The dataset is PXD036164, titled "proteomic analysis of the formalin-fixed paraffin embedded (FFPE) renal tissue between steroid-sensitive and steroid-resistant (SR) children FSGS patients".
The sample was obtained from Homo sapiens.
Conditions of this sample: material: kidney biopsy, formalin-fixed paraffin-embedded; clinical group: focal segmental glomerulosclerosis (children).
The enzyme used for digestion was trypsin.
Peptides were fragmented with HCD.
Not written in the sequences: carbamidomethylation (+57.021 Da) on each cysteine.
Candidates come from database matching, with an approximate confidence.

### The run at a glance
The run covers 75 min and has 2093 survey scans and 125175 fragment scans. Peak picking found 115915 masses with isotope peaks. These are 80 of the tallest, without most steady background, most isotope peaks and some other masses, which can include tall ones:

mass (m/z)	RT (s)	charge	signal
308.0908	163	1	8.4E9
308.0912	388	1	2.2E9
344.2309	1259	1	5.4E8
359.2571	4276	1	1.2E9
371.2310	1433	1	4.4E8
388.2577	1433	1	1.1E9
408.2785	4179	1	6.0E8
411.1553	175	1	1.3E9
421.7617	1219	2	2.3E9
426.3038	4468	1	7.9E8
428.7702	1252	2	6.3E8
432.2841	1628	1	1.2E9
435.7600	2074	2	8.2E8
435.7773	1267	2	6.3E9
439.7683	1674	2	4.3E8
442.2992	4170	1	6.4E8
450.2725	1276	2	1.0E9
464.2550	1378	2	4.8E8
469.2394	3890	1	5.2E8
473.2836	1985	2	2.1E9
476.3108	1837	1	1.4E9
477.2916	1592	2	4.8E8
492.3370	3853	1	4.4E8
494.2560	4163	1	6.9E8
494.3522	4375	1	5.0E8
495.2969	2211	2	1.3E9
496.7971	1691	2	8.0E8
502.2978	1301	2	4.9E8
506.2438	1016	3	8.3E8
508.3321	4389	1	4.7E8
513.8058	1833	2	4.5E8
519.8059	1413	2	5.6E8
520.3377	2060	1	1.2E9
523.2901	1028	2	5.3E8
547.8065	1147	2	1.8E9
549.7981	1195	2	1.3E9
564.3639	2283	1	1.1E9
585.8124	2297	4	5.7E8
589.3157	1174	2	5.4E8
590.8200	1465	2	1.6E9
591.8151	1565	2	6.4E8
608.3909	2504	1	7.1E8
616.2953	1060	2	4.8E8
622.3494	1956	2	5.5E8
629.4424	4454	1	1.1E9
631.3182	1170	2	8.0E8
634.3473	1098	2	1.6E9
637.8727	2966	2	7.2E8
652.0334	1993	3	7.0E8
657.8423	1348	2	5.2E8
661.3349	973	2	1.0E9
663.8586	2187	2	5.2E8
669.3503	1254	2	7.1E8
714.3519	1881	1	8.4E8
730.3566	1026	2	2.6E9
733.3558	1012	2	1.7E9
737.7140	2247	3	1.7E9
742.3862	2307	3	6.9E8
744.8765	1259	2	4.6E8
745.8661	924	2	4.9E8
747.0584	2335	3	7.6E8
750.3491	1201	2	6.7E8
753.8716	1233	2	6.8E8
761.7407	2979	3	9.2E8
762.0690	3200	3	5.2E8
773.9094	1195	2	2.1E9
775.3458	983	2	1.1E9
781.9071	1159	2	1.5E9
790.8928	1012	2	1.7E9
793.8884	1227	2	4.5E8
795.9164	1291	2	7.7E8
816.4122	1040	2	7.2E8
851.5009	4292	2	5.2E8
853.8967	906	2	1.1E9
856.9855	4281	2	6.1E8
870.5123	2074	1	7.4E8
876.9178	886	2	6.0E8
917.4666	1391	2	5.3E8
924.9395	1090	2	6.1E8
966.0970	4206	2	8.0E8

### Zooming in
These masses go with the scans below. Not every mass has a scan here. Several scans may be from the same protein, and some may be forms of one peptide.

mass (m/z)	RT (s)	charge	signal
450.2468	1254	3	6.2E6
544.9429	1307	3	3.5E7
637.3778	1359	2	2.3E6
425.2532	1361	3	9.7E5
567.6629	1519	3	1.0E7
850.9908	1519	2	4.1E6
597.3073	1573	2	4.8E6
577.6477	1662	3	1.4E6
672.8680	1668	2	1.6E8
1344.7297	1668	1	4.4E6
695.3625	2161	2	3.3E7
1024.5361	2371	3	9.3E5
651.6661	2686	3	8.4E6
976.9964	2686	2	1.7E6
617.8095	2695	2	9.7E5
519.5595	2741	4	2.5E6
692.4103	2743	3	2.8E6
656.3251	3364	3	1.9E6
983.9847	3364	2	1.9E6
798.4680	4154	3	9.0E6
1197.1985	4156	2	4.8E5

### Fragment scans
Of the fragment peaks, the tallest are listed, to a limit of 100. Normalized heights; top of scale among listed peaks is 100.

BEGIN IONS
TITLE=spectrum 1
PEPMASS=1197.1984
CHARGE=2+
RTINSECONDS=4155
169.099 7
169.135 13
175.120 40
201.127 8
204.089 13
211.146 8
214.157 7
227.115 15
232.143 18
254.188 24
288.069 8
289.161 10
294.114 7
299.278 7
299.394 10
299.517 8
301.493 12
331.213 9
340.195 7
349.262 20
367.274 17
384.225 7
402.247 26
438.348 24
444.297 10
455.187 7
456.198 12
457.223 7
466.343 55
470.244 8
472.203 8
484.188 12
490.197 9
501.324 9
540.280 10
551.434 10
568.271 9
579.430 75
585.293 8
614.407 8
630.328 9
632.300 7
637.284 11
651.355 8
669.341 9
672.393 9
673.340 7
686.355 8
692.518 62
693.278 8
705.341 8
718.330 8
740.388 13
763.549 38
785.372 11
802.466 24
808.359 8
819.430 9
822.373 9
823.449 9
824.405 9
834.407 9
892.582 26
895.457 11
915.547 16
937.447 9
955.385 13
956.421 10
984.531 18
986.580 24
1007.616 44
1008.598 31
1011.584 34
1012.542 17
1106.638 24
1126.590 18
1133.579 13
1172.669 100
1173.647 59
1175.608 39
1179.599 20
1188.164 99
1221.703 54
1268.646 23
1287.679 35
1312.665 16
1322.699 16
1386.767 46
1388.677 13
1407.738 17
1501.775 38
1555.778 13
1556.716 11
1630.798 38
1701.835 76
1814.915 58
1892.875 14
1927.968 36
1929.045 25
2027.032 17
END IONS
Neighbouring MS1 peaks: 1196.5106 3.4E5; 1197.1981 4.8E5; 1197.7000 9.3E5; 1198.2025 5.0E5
Top hit: K(+28.03)PLVIIAEDVDGEALSTLVLNR
Estimated probability: 0.55
Lower-ranked matches: PK(+28.03)LVIIAEDVDGEALSTLVLNR, probability 0.25
Two adjacent residues could be the other way round.
Marked peaks for the leading candidate:
175.12	y1
211.15	internal PL
254.19	b2
289.16	y2
349.26	b3-H2O
367.27	b3
402.25	y3
438.35	a4
466.34	b4
501.32	y4
579.43	b5
614.41	y5
692.52	b6
763.55	b7
802.47	y7
892.58	b8
915.55	y8
986.58	y9
1007.62	b9
1172.67	y11
1188.16	prec-H2O++
1221.70	b11
1287.68	y12
1386.77	y13
1501.78	y14
1630.80	y15
1701.84	y16
1814.92	y17

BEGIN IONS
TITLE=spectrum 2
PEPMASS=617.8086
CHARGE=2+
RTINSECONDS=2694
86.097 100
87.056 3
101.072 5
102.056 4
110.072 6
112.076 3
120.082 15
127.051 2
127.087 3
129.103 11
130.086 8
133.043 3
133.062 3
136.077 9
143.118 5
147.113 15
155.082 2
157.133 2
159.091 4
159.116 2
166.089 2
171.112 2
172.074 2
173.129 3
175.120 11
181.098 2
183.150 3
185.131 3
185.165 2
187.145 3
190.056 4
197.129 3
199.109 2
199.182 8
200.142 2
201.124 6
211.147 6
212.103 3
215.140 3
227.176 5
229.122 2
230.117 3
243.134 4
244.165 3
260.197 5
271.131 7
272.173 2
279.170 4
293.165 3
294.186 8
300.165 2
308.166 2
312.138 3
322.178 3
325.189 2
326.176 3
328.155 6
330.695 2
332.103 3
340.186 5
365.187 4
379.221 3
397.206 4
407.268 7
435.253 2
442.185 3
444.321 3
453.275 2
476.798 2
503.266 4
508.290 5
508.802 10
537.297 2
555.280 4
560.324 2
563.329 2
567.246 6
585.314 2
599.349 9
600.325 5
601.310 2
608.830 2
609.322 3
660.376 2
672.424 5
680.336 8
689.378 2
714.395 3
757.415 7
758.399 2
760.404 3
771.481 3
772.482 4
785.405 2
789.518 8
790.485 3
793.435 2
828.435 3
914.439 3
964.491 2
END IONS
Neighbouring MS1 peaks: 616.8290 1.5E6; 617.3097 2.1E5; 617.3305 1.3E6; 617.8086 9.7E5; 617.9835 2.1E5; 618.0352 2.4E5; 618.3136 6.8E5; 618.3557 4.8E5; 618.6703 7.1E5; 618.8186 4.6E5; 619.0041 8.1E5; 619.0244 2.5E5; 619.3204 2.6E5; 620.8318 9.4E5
Top hit: (+27.99)-EIGNIISDAM(+15.99)K
Estimated probability: 0.90
Marked peaks:
86.10	immonium L/I
87.06	immonium N
102.06	immonium E
129.10	y1-H2O
130.09	y1-NH3
147.11	y1
243.13	a2
271.13	b2
328.16	b3
365.19	y3
397.21	y7++
442.19	b4
555.28	b5
567.25	y5
680.34	y6
964.49	y9

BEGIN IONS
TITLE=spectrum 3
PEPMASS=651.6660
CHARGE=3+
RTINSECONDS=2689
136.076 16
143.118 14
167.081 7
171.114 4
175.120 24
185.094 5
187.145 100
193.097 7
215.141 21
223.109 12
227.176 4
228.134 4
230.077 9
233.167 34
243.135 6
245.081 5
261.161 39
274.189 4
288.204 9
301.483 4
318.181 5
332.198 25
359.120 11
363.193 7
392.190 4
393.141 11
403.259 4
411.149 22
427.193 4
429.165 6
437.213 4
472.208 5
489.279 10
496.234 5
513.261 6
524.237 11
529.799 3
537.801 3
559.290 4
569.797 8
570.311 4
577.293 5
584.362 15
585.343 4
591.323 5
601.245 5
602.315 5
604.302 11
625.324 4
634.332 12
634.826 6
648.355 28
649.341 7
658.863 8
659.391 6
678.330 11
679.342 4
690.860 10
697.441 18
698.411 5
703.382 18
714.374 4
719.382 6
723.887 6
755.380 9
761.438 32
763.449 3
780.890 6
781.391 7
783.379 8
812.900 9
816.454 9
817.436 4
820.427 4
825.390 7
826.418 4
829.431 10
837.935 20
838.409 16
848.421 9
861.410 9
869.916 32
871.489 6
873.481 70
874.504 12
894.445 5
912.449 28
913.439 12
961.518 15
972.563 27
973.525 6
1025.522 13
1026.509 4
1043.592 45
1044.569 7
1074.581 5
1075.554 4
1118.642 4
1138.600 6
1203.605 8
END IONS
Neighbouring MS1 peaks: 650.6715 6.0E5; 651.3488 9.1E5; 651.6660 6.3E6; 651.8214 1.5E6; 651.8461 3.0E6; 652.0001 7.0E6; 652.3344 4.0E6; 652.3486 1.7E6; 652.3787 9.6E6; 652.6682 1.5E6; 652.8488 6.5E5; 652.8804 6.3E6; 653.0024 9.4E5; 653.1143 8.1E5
Top hit: TLNDELEIIEGM(+15.99)K(+14.02)FDR
Estimated probability: 0.85
Marked peaks:
175.12	y1
187.15	a2
215.14	b2
359.12	internal NDE
392.19	y6++
437.21	y3
472.21	internal LNDE
513.26	y8++
537.80	y9-CH4SO++
569.80	y9++
625.32	y10-H2O++
634.33	y10++
658.86	y11-CH4SO++
690.86	y11++
719.38	y6-CH4SO
755.38	y12++
783.38	y6
812.90	y13++
848.42	y7-CH4SO
861.41	y14-NH3++
869.92	y14++
1025.52	y8
1138.60	y9

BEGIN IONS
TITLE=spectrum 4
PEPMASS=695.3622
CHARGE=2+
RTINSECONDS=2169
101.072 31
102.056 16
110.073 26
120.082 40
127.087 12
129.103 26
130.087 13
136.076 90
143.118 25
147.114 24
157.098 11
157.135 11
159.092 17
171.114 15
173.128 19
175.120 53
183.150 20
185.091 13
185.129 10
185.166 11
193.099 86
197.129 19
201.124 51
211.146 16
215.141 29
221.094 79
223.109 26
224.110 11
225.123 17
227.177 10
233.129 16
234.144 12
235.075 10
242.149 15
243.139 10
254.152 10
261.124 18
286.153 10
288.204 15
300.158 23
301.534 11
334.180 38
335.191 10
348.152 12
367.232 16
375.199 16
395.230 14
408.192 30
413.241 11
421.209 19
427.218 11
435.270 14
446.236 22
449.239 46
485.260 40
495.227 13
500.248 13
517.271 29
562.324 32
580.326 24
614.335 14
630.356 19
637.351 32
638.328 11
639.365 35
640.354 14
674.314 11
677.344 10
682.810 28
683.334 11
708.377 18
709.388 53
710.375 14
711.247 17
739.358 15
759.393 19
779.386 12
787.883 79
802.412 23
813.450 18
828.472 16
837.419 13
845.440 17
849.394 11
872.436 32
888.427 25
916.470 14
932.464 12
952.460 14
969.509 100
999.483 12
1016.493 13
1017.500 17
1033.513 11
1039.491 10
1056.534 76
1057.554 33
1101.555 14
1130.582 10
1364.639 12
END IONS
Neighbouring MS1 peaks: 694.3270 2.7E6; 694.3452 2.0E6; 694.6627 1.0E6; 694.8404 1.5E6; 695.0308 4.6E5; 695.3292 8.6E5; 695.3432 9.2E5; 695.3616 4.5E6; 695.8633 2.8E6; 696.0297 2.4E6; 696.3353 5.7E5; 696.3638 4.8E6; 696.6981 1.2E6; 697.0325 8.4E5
Top hit: GYISPYFINTSK
Estimated probability: 0.99
Marked peaks:
120.08	immonium F
129.10	y1-H2O
130.09	y1-NH3
136.08	immonium Y
147.11	y1
193.10	a2
221.09	b2
234.14	y2
334.18	b3
335.19	y3
408.19	internal PYF
421.21	b4
449.24	y4
485.26	y8++
495.23	internal SPYF
500.25	b5-H2O
562.32	y5
709.39	y6
872.44	y7
952.46	y8-NH3
969.51	y8
1039.49	y9-NH3
1056.53	y9

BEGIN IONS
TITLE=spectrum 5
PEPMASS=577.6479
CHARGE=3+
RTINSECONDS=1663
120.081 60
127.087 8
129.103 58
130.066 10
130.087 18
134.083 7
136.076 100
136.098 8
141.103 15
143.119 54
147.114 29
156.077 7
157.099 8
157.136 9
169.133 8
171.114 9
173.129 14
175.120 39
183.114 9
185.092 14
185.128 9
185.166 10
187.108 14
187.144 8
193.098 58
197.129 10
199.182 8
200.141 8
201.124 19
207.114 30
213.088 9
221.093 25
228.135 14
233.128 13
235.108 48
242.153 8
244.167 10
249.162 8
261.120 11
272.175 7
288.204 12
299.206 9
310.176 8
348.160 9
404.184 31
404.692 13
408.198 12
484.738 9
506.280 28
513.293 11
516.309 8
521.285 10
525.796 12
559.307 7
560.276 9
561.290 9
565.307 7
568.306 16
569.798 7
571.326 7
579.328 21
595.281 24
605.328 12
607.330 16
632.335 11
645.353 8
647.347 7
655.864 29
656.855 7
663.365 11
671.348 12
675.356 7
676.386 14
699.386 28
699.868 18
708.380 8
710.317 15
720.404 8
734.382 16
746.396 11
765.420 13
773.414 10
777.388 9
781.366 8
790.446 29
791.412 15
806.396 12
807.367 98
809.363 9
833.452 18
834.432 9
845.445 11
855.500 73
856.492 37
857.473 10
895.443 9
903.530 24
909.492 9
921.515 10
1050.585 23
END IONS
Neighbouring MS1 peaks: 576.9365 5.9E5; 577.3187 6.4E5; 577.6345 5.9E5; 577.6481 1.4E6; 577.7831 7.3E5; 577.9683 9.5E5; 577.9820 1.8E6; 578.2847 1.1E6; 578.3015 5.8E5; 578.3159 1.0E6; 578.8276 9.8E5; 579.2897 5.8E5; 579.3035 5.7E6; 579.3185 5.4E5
Relative to scan 4, this peptide measures about 341.21 Da heavier. The peaks in common include scan 4's b2 and y1. Moved by the same mass, divided by the ion's charge: that scan's y4 to 790.45 (y7 here), y5 to 903.53 (y8 here), y6 to 1050.59 (y9 here), y8++ to 655.86 (y11++ here).
Top hit: GYISPYFINTSK(+28.03)GQK
Estimated probability: 0.80
Marked peaks:
120.08	immonium F
129.10	y1-H2O
130.09	y1-NH3
136.08	immonium Y
147.11	y1
193.10	a2
221.09	b2
348.16	internal SPY
525.80	y9++
607.33	y10++
647.35	y11-NH3++
655.86	y11++
676.39	y6
699.39	y12++
773.41	y7-NH3
790.45	y7
903.53	y8
1050.59	y9

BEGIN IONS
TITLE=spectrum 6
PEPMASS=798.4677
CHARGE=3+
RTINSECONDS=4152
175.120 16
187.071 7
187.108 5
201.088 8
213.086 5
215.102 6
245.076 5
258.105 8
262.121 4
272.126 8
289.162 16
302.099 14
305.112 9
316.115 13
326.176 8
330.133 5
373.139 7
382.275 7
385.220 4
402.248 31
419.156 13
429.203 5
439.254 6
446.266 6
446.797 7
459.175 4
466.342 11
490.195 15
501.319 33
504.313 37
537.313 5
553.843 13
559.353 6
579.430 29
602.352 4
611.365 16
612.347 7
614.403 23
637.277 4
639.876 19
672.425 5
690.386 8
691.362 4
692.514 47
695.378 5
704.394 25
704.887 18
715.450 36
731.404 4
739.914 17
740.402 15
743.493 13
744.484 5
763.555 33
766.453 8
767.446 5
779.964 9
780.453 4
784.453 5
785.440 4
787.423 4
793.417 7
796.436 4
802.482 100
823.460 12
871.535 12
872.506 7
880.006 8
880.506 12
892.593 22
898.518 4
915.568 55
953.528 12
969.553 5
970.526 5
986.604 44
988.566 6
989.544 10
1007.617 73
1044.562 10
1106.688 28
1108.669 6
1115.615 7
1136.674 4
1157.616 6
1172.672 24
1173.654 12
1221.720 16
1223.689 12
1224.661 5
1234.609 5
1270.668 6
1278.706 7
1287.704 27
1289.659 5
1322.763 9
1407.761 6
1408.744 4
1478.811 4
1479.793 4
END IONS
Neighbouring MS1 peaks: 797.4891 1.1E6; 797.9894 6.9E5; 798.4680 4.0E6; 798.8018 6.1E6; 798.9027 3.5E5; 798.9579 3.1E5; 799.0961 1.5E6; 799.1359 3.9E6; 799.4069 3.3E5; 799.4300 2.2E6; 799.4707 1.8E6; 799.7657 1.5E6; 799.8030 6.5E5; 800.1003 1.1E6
Top hit: K(+28.03)PLVIIAEDVDGEALSTLVLNR
Estimated probability: 0.80
Marked peaks:
175.12	y1
187.07	internal GE
187.11	internal DV-CO
201.09	internal AE
215.10	internal DV
245.08	internal ED
272.13	internal VDG
289.16	y2
302.10	internal DGE
316.12	internal AED
330.13	internal DVD
373.14	internal DGEA
382.28	b7++
385.22	y3-NH3
402.25	y3
429.20	internal IAED
446.80	b8++
459.18	internal EDVD
466.34	b4
501.32	y4
504.31	b9++
553.84	b10++
579.43	b5
602.35	b11-H2O++
611.37	b11++
614.40	y5
639.88	b12++
692.51	b6
695.38	b13-H2O++
704.39	b13++
715.45	y6
731.40	b14-NH3++
739.91	b14++
763.56	b7
802.48	y7
892.59	b8
915.57	y8
986.60	y9
1007.62	b9
1106.69	b10
1172.67	y11
1221.72	b11
1270.67	y12-NH3
1287.70	y12
1407.76	b13
1478.81	b14

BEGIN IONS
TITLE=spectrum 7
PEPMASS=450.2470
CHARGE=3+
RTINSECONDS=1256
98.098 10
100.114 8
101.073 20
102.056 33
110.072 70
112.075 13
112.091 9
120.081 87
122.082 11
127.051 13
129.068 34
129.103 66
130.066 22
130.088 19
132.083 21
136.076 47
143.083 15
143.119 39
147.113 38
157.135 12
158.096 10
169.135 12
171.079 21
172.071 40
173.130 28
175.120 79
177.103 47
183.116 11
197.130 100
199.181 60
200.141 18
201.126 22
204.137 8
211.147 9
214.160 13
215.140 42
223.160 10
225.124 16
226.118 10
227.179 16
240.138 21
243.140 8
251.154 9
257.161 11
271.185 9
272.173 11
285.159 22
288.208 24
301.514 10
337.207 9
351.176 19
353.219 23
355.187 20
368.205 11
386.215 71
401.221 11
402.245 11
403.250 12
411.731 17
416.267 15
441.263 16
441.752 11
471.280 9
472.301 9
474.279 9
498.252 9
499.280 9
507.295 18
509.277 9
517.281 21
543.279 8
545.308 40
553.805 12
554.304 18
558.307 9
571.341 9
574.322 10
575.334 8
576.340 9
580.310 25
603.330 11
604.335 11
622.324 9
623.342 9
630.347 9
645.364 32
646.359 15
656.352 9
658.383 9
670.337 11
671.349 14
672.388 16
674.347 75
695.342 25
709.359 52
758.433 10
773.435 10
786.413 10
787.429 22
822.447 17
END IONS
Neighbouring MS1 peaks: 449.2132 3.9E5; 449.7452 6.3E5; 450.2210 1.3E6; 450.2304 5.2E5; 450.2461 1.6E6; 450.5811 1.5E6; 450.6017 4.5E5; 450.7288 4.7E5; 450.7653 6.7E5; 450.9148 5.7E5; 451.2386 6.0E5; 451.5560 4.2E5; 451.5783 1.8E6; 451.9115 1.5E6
Top hit: EIGNIISDAM(+15.99)K(+14.02)K
Estimated probability: 0.40
Marked peaks:
102.06	a1
129.10	y1-H2O
130.09	y1-NH3
147.11	y1
215.14	a2
225.12	b2-H2O
243.14	b2
355.19	y6++
411.73	y7++
507.30	y4
509.28	b5-H2O
553.81	y10++
622.32	y5
623.34	b6-NH3
645.36	y6-CH4SO
709.36	y6
822.45	y7

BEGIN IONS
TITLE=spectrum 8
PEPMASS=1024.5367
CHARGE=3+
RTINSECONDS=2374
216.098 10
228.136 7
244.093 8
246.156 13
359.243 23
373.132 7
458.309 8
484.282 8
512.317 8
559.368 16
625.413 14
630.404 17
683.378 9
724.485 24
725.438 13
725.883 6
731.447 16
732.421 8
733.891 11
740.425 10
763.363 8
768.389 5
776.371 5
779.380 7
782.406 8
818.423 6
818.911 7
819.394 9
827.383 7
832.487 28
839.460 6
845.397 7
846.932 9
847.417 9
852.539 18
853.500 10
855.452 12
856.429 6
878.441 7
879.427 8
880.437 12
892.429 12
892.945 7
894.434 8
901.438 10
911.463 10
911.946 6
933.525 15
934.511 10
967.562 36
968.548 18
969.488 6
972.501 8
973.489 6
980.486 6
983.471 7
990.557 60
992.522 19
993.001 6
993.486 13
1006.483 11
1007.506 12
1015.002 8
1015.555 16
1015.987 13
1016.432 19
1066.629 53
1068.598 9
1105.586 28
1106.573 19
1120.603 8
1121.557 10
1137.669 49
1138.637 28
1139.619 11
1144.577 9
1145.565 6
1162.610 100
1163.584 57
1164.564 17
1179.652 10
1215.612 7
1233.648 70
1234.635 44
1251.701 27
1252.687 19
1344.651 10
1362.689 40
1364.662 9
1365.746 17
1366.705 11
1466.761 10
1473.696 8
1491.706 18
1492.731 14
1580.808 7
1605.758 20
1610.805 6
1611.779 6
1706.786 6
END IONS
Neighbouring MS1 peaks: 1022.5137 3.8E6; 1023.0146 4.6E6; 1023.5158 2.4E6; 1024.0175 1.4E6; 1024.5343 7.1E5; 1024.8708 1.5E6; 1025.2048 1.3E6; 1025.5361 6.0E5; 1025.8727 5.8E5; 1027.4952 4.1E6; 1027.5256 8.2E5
Top hit: NIGAK(+28.03)LVQDVANNTNEEAGDGTTTATVLAR
Estimated probability: 0.85
Marked peaks:
216.10	internal NT
228.14	b2
244.09	internal QD
246.16	y2
359.24	y3
458.31	y4
484.28	b9++
512.32	b5
625.41	b6
630.40	y6
683.38	b13++
724.49	b7
731.45	y7
733.89	b14++
782.41	b15-NH3++
832.49	y8
845.40	y17-NH3++
846.93	b16-NH3++
852.54	b8
855.45	b16++
911.46	b17-NH3++
933.53	y9
967.56	b9
990.56	y10
1066.63	b10
1105.59	y11
1137.67	b11
1144.58	y12-H2O
1145.57	y12-NH3
1162.61	y12
1215.61	y13-H2O
1233.65	y13
1251.70	b12
1344.65	y14-H2O
1362.69	y14
1365.75	b13
1473.70	y15-H2O
1491.71	y15
1580.81	b15
1605.76	y16
1706.79	y17

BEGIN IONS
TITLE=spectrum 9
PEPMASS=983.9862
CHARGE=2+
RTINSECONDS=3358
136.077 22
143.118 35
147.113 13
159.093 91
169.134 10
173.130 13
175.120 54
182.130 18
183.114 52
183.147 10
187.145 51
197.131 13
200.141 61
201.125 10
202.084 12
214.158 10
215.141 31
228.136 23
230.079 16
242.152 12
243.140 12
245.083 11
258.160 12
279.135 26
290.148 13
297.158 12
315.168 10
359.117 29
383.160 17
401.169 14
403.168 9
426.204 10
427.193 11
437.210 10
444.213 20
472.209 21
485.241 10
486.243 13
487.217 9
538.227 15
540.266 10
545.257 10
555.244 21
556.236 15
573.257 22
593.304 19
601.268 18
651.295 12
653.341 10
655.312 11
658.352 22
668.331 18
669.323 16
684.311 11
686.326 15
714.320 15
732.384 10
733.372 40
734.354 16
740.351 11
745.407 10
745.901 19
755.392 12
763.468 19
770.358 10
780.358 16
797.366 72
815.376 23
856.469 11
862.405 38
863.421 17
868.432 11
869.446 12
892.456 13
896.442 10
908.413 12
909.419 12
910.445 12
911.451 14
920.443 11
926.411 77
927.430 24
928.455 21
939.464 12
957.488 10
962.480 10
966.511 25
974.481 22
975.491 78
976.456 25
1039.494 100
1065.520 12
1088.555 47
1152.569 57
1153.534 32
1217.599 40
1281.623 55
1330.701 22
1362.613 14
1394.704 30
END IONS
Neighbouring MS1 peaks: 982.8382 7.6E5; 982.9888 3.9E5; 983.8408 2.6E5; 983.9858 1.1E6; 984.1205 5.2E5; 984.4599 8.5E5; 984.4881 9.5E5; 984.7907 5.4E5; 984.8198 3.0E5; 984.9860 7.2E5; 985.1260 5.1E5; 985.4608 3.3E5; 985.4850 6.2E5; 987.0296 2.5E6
Compared with scan 3, this peptide measures about 13.98 Da heavier. The peaks in common include that scan's b2, y1 and y3. Shifted by that mass: scan 3's y6 to 797.37, y8 to 1039.49, y9 to 1152.57.
Top hit: TLNDELEIIEGM(+15.99)K(+27.99)FDR
Estimated probability: 0.90
Marked peaks:
175.12	y1
187.15	a2
197.13	b2-H2O
215.14	b2
290.15	y2
426.20	b4-H2O
437.21	y3
444.21	b4
472.21	internal LNDE
545.26	a5
555.24	b5-H2O
556.24	b5-NH3
573.26	b5
593.30	y4
668.33	b6-H2O
669.32	b6-NH3
733.37	y6-CH4SO
740.35	y5
797.37	y6
815.38	b7
862.41	y7-CH4SO
908.41	y7-H2O
909.42	y7-H2O iso1
910.45	b8-H2O
911.45	b8-NH3
926.41	y7
928.46	b8
975.49	y8-CH4SO
1039.49	y8
1152.57	y9
1281.62	y10
1330.70	y11-CH4SO
1394.70	y11

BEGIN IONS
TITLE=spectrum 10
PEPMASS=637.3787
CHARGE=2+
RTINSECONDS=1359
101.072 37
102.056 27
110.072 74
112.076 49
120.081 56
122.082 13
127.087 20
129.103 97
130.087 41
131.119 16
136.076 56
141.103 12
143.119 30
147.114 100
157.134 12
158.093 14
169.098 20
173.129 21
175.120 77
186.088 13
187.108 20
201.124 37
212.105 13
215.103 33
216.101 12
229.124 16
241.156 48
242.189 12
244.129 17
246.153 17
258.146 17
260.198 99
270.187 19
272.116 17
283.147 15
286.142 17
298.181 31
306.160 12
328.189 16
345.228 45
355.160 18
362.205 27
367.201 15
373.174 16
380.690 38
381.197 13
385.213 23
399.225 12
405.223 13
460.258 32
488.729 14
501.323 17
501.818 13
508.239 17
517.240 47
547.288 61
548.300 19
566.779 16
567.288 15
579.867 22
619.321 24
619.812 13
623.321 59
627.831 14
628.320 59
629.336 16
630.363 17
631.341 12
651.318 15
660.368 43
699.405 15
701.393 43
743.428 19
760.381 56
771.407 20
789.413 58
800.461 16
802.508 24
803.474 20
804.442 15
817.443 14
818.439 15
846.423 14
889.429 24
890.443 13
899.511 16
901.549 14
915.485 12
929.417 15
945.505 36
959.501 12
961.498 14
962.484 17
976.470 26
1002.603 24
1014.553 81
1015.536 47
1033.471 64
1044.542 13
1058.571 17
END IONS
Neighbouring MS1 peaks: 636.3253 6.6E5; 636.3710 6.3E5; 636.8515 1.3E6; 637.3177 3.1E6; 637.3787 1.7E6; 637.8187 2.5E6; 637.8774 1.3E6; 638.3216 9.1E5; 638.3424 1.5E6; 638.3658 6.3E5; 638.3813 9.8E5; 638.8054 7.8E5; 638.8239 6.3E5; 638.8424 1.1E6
Top hit: DGVTVAK(+28.03)SIDLK
Estimated probability: 0.85
Marked peaks:
129.10	y1-H2O
130.09	y1-NH3
147.11	y1
242.19	y2-H2O
244.13	a3
260.20	y2
355.16	b4-H2O
373.17	b4
385.21	b8-NH3++
501.82	y9++
579.87	y11++
699.41	b7
802.51	y7
1014.55	b10

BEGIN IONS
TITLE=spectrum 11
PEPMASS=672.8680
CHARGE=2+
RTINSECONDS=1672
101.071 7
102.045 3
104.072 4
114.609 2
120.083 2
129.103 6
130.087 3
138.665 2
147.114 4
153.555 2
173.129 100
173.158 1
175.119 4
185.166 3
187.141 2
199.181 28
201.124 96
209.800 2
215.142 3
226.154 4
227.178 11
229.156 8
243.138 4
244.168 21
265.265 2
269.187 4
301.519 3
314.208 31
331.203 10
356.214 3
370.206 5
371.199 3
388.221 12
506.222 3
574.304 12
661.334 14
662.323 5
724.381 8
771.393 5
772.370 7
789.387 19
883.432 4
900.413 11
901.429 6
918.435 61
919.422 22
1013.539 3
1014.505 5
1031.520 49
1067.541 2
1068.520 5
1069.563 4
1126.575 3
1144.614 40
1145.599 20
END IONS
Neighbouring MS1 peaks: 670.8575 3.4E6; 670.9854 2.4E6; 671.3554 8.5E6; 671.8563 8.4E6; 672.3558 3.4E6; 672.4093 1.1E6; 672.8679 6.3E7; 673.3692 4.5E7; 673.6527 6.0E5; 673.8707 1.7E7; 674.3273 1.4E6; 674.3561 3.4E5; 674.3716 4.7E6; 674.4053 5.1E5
Top hit: TVIIEQSWGSPK
Estimated probability: 0.99
Marked peaks:
101.07	immonium Q
129.10	y1-H2O
130.09	y1-NH3
147.11	y1
173.13	a2
199.18	internal II-CO
201.12	b2
226.15	y2-H2O
227.18	internal II
244.17	y2
314.21	b3
331.20	y3
370.21	y4-H2O
371.20	y4-NH3
388.22	y4
574.30	y5
661.33	y6
771.39	y7-H2O
772.37	y7-NH3
789.39	y7
900.41	y8-H2O
918.44	y8
1014.51	y9-NH3
1031.52	y9
1126.58	y10-H2O
1144.61	y10

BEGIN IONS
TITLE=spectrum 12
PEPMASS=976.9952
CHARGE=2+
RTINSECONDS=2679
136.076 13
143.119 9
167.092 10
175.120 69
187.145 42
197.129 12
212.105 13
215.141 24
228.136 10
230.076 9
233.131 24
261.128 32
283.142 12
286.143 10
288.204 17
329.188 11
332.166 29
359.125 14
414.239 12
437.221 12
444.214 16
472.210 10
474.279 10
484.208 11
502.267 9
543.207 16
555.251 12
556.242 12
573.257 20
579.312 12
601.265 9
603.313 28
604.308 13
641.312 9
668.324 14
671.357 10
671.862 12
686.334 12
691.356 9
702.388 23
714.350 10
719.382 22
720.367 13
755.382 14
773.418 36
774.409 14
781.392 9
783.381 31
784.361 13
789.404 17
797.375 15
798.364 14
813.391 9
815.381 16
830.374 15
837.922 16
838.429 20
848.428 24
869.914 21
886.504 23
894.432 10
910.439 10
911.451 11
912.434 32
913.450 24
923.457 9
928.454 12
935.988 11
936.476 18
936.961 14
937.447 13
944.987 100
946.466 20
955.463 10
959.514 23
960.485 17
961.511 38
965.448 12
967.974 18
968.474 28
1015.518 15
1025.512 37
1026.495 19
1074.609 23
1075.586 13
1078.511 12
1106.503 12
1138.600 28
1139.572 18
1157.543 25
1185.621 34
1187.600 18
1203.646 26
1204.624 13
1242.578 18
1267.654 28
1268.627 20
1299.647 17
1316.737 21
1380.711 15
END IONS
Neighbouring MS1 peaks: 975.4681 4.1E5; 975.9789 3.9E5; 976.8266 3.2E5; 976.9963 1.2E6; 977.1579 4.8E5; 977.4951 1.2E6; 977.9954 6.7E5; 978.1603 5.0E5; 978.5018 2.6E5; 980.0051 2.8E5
Same neutral mass as scan 3, in a different charge state and at about the same time. Shared peaks include scan 3's b2, y1, y3, y6, y8, y9, y12++ and y14++.
Top hit: TLNDELEIIEGM(+15.99)K(+14.02)FDR
Estimated probability: 0.85
Marked peaks:
175.12	y1
187.15	a2
197.13	b2-H2O
215.14	b2
329.19	b3
359.13	internal NDE
437.22	y3
444.21	b4
472.21	internal LNDE
555.25	b5-H2O
573.26	b5
668.32	b6-H2O
686.33	b6
719.38	y6-CH4SO
755.38	y12++
783.38	y6
797.38	b7-H2O
798.36	b7-NH3
815.38	b7
837.92	y14-CH4SO++
838.43	y14-CH4SO++ iso1
848.43	y7-CH4SO
869.91	y14++
894.43	y7-H2O
910.44	b8-H2O
911.45	b8-NH3
912.43	y7
928.45	b8
944.99	prec-CH4SO++
961.51	y8-CH4SO
967.97	prec-H2O++
968.47	prec-NH3++
1025.51	y8
1138.60	y9
1203.65	y10-CH4SO
1267.65	y10
1380.71	y11

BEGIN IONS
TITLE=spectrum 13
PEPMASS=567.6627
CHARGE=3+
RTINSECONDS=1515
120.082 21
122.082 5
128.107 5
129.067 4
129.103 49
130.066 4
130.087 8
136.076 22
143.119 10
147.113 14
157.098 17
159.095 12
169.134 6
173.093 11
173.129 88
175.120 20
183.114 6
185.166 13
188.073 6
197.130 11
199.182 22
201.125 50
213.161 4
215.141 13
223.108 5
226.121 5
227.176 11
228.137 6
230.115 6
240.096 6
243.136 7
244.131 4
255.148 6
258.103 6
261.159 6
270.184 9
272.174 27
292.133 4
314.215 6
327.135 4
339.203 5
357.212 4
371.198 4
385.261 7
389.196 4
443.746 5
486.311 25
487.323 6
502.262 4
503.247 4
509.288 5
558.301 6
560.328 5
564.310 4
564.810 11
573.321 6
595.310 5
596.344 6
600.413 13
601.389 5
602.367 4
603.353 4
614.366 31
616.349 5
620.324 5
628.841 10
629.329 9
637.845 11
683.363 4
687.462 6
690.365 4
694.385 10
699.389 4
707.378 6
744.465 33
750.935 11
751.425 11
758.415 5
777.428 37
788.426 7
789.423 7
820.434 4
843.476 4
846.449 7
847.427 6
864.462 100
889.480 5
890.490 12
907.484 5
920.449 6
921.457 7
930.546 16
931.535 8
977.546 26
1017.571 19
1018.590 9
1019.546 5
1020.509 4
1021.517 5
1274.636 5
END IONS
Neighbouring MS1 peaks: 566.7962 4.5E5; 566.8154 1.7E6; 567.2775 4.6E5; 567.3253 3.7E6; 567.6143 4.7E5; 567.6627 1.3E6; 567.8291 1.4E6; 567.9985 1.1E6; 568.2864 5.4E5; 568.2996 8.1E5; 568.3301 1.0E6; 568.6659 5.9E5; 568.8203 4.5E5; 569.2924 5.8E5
Against scan 11, the neutral mass is about 356.24 Da heavier. Recurring here: scan 11's b2 and y1. Shifted by that mass: that scan's y2 to 600.41 (y5 here), y4 to 744.47 (y7 here), y5 to 930.55 (y8 here), y6 to 1017.57 (y9 here).
Top hit: TVIIEQSWGSPK(+28.03)VTK
Estimated probability: 0.85
Marked peaks:
129.10	y1-H2O
130.09	y1-NH3
147.11	y1
159.10	immonium W
173.13	a2
183.11	b2-H2O
201.13	b2
509.29	y9++
564.31	y10-H2O++
564.81	y10-NH3++
573.32	y10++
600.41	y5
628.84	y11-H2O++
629.33	y11-NH3++
637.85	y11++
694.39	y12++
744.47	y7
750.94	y13++
930.55	y8
1017.57	y9

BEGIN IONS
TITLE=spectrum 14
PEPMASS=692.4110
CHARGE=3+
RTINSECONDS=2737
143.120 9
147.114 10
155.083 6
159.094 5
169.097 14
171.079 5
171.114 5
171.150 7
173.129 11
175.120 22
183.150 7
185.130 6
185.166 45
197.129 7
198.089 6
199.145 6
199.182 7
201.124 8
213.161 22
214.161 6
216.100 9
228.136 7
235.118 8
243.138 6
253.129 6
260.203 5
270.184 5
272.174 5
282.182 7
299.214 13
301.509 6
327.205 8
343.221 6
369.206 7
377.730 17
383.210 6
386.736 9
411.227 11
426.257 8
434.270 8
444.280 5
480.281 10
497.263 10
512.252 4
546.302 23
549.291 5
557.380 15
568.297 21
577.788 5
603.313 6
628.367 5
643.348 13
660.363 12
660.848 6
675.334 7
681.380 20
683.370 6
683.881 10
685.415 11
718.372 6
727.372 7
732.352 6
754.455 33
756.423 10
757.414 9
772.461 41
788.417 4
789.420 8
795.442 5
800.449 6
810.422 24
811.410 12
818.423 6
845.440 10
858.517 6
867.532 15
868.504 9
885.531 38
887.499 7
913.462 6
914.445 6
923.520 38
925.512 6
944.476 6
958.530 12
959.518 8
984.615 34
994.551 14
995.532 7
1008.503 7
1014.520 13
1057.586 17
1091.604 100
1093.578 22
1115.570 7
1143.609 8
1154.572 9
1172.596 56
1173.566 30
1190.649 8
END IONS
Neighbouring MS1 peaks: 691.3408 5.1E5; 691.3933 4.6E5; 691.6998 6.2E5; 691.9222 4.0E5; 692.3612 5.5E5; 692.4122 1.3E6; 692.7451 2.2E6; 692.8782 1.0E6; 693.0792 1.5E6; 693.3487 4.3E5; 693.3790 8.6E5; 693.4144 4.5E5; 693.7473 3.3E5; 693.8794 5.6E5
Top hit: K(+28.03)ISSIQSIVPALEIANAHR
Estimated probability: 0.80
Marked peaks:
169.10	internal PA
173.13	internal IS-CO
175.12	y1
185.13	internal AL
185.17	internal IV-CO
197.13	internal VP
198.09	internal QS-H2O
201.12	internal IS
213.16	internal IV
216.10	internal QS
270.18	b5-H2O++
282.18	internal PAL
343.22	b6++
377.73	b7-H2O++
383.21	y3
386.74	b7++
411.23	internal PALE
434.27	b8-H2O++
444.28	b4
497.26	y4
546.30	y10++
568.30	y5
681.38	y6
685.42	b6
754.46	b14++
772.46	b7
810.42	y7
867.53	b8-H2O
868.50	b8-NH3
885.53	b8
923.52	y8
984.62	b9
994.55	y9
1091.60	y10
1190.65	y11

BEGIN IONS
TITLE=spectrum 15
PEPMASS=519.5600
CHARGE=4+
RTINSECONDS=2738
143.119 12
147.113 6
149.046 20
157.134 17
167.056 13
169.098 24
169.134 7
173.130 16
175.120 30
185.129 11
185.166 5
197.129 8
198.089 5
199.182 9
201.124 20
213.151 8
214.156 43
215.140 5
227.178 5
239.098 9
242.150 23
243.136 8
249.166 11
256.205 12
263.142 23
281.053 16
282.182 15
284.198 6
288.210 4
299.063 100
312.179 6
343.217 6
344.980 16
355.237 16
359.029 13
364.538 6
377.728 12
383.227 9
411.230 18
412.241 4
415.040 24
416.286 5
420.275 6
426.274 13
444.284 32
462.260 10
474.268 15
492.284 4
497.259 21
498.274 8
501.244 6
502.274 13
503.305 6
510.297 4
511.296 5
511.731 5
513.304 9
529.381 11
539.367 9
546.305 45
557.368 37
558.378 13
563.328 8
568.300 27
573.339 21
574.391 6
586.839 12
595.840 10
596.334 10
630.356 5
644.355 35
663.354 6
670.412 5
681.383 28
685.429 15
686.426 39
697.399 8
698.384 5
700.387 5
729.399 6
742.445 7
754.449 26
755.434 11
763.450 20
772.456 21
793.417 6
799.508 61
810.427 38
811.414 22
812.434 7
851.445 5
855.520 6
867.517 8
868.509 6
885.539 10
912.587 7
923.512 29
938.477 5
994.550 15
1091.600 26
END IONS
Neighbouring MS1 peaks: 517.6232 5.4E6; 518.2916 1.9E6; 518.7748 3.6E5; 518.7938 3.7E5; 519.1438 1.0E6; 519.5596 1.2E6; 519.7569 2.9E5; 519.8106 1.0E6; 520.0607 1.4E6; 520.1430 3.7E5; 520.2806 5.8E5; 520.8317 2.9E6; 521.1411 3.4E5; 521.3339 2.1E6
Top hit: K(+28.03)ISSIQSIVPALEIANAHR
Estimated probability: 0.90
Marked peaks:
175.12	y1
282.18	internal PAL
312.18	y2
343.22	b6++
364.54	y10+++
377.73	b7-H2O++
416.29	a4
426.27	b4-H2O
444.28	b4
462.26	y8++
497.26	y4
546.31	y10++
557.37	b5
568.30	y5
586.84	y11-H2O++
595.84	y11++
681.38	y6
685.43	b6
755.43	b7-NH3
772.46	b7
810.43	y7
885.54	b8
923.51	y8
994.55	y9
1091.60	y10

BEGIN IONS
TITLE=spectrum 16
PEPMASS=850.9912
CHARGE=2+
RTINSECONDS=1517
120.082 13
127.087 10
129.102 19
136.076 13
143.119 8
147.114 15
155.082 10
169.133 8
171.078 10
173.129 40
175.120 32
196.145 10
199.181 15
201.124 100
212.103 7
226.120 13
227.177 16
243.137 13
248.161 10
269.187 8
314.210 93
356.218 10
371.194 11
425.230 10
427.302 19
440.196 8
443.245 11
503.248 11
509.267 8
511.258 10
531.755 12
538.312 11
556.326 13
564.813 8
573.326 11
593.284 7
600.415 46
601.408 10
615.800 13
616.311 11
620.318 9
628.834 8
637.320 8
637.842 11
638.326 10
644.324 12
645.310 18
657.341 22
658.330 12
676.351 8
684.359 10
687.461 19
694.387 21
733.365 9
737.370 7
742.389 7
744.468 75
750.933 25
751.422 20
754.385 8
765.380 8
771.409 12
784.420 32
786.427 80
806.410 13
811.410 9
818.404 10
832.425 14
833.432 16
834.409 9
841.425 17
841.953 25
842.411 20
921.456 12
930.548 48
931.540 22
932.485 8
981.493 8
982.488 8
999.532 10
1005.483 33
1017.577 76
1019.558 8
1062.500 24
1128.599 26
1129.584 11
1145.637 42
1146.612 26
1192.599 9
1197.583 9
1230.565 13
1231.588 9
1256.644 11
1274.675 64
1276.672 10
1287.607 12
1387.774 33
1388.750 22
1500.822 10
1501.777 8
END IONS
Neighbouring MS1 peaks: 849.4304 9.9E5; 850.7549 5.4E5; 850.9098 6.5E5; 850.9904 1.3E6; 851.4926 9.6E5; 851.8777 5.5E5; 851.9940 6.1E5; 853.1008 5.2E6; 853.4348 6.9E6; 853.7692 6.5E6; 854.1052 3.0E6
Same neutral mass as scan 13, at another charge and at about the same time. The peaks in common include scan 13's y5, y7, y8, y9, y10++, y11++, y12++ and y13++.
Top hit: TVIIEQSWGSPK(+28.03)VTK
Estimated probability: 0.85
Marked peaks:
129.10	y1-H2O
147.11	y1
173.13	a2
199.18	internal II-CO
201.12	b2
227.18	internal II
243.14	internal IE
248.16	y2
314.21	b3
356.22	internal IIE
371.19	internal IEQ
427.30	b4
556.33	b5
564.81	y10-NH3++
573.33	y10++
600.42	y5
628.83	y11-H2O++
637.84	y11++
694.39	y12++
744.47	y7
750.93	y13++
930.55	y8
1017.58	y9
1128.60	y10-NH3
1145.64	y10
1274.68	y11
1387.77	y12
1500.82	y13

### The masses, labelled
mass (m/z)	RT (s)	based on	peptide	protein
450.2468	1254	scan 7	EIGNIISDAM(+15.99)K(+14.02)K (only a guess)	HSPD1, if the peptide is right
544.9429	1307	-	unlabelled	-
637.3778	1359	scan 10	DGVTVAK(+28.03)SIDLK	HSPD1
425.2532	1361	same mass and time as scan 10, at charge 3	DGVTVAK(+28.03)SIDLK	HSPD1
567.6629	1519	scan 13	TVIIEQSWGSPK(+28.03)VTK	HSPD1
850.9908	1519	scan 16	TVIIEQSWGSPK(+28.03)VTK	HSPD1
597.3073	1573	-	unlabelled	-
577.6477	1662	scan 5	GYISPYFINTSK(+28.03)GQK (uncertain)	HSPD1, if the peptide is right
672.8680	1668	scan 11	TVIIEQSWGSPK	HSPD1
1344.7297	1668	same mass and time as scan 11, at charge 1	TVIIEQSWGSPK	HSPD1
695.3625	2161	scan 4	GYISPYFINTSK	HSPD1
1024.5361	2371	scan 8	NIGAK(+28.03)LVQDVANNTNEEAGDGTTTATVLAR	HSPD1
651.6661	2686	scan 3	TLNDELEIIEGM(+15.99)K(+14.02)FDR	HSPD1
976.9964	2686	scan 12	TLNDELEIIEGM(+15.99)K(+14.02)FDR	HSPD1
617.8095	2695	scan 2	(+27.99)-EIGNIISDAM(+15.99)K	HSPD1
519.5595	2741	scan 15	K(+28.03)ISSIQSIVPALEIANAHR	HSPD1
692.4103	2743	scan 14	K(+28.03)ISSIQSIVPALEIANAHR (uncertain)	HSPD1, if the peptide is right
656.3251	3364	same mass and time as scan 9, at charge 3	TLNDELEIIEGM(+15.99)K(+27.99)FDR	HSPD1
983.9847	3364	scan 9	TLNDELEIIEGM(+15.99)K(+27.99)FDR	HSPD1
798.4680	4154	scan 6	K(+28.03)PLVIIAEDVDGEALSTLVLNR (uncertain)	HSPD1, if the peptide is right
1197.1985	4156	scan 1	K(+28.03)PLVIIAEDVDGEALSTLVLNR (uncertain)	HSPD1, if the peptide is right

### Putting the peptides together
- Scans 2, 3, 4, 8, 9, 10, 11, 12, 13, 15 and 16: 8 peptides of 60 kDa heat shock protein, mitochondrial (HSPD1, P10809). These scans cover residues 61-87, 92-121, 181-191, 206-233 and 250-268 of its 573 residues. Scans 1, 5, 6, 7 and 14 may belong here too.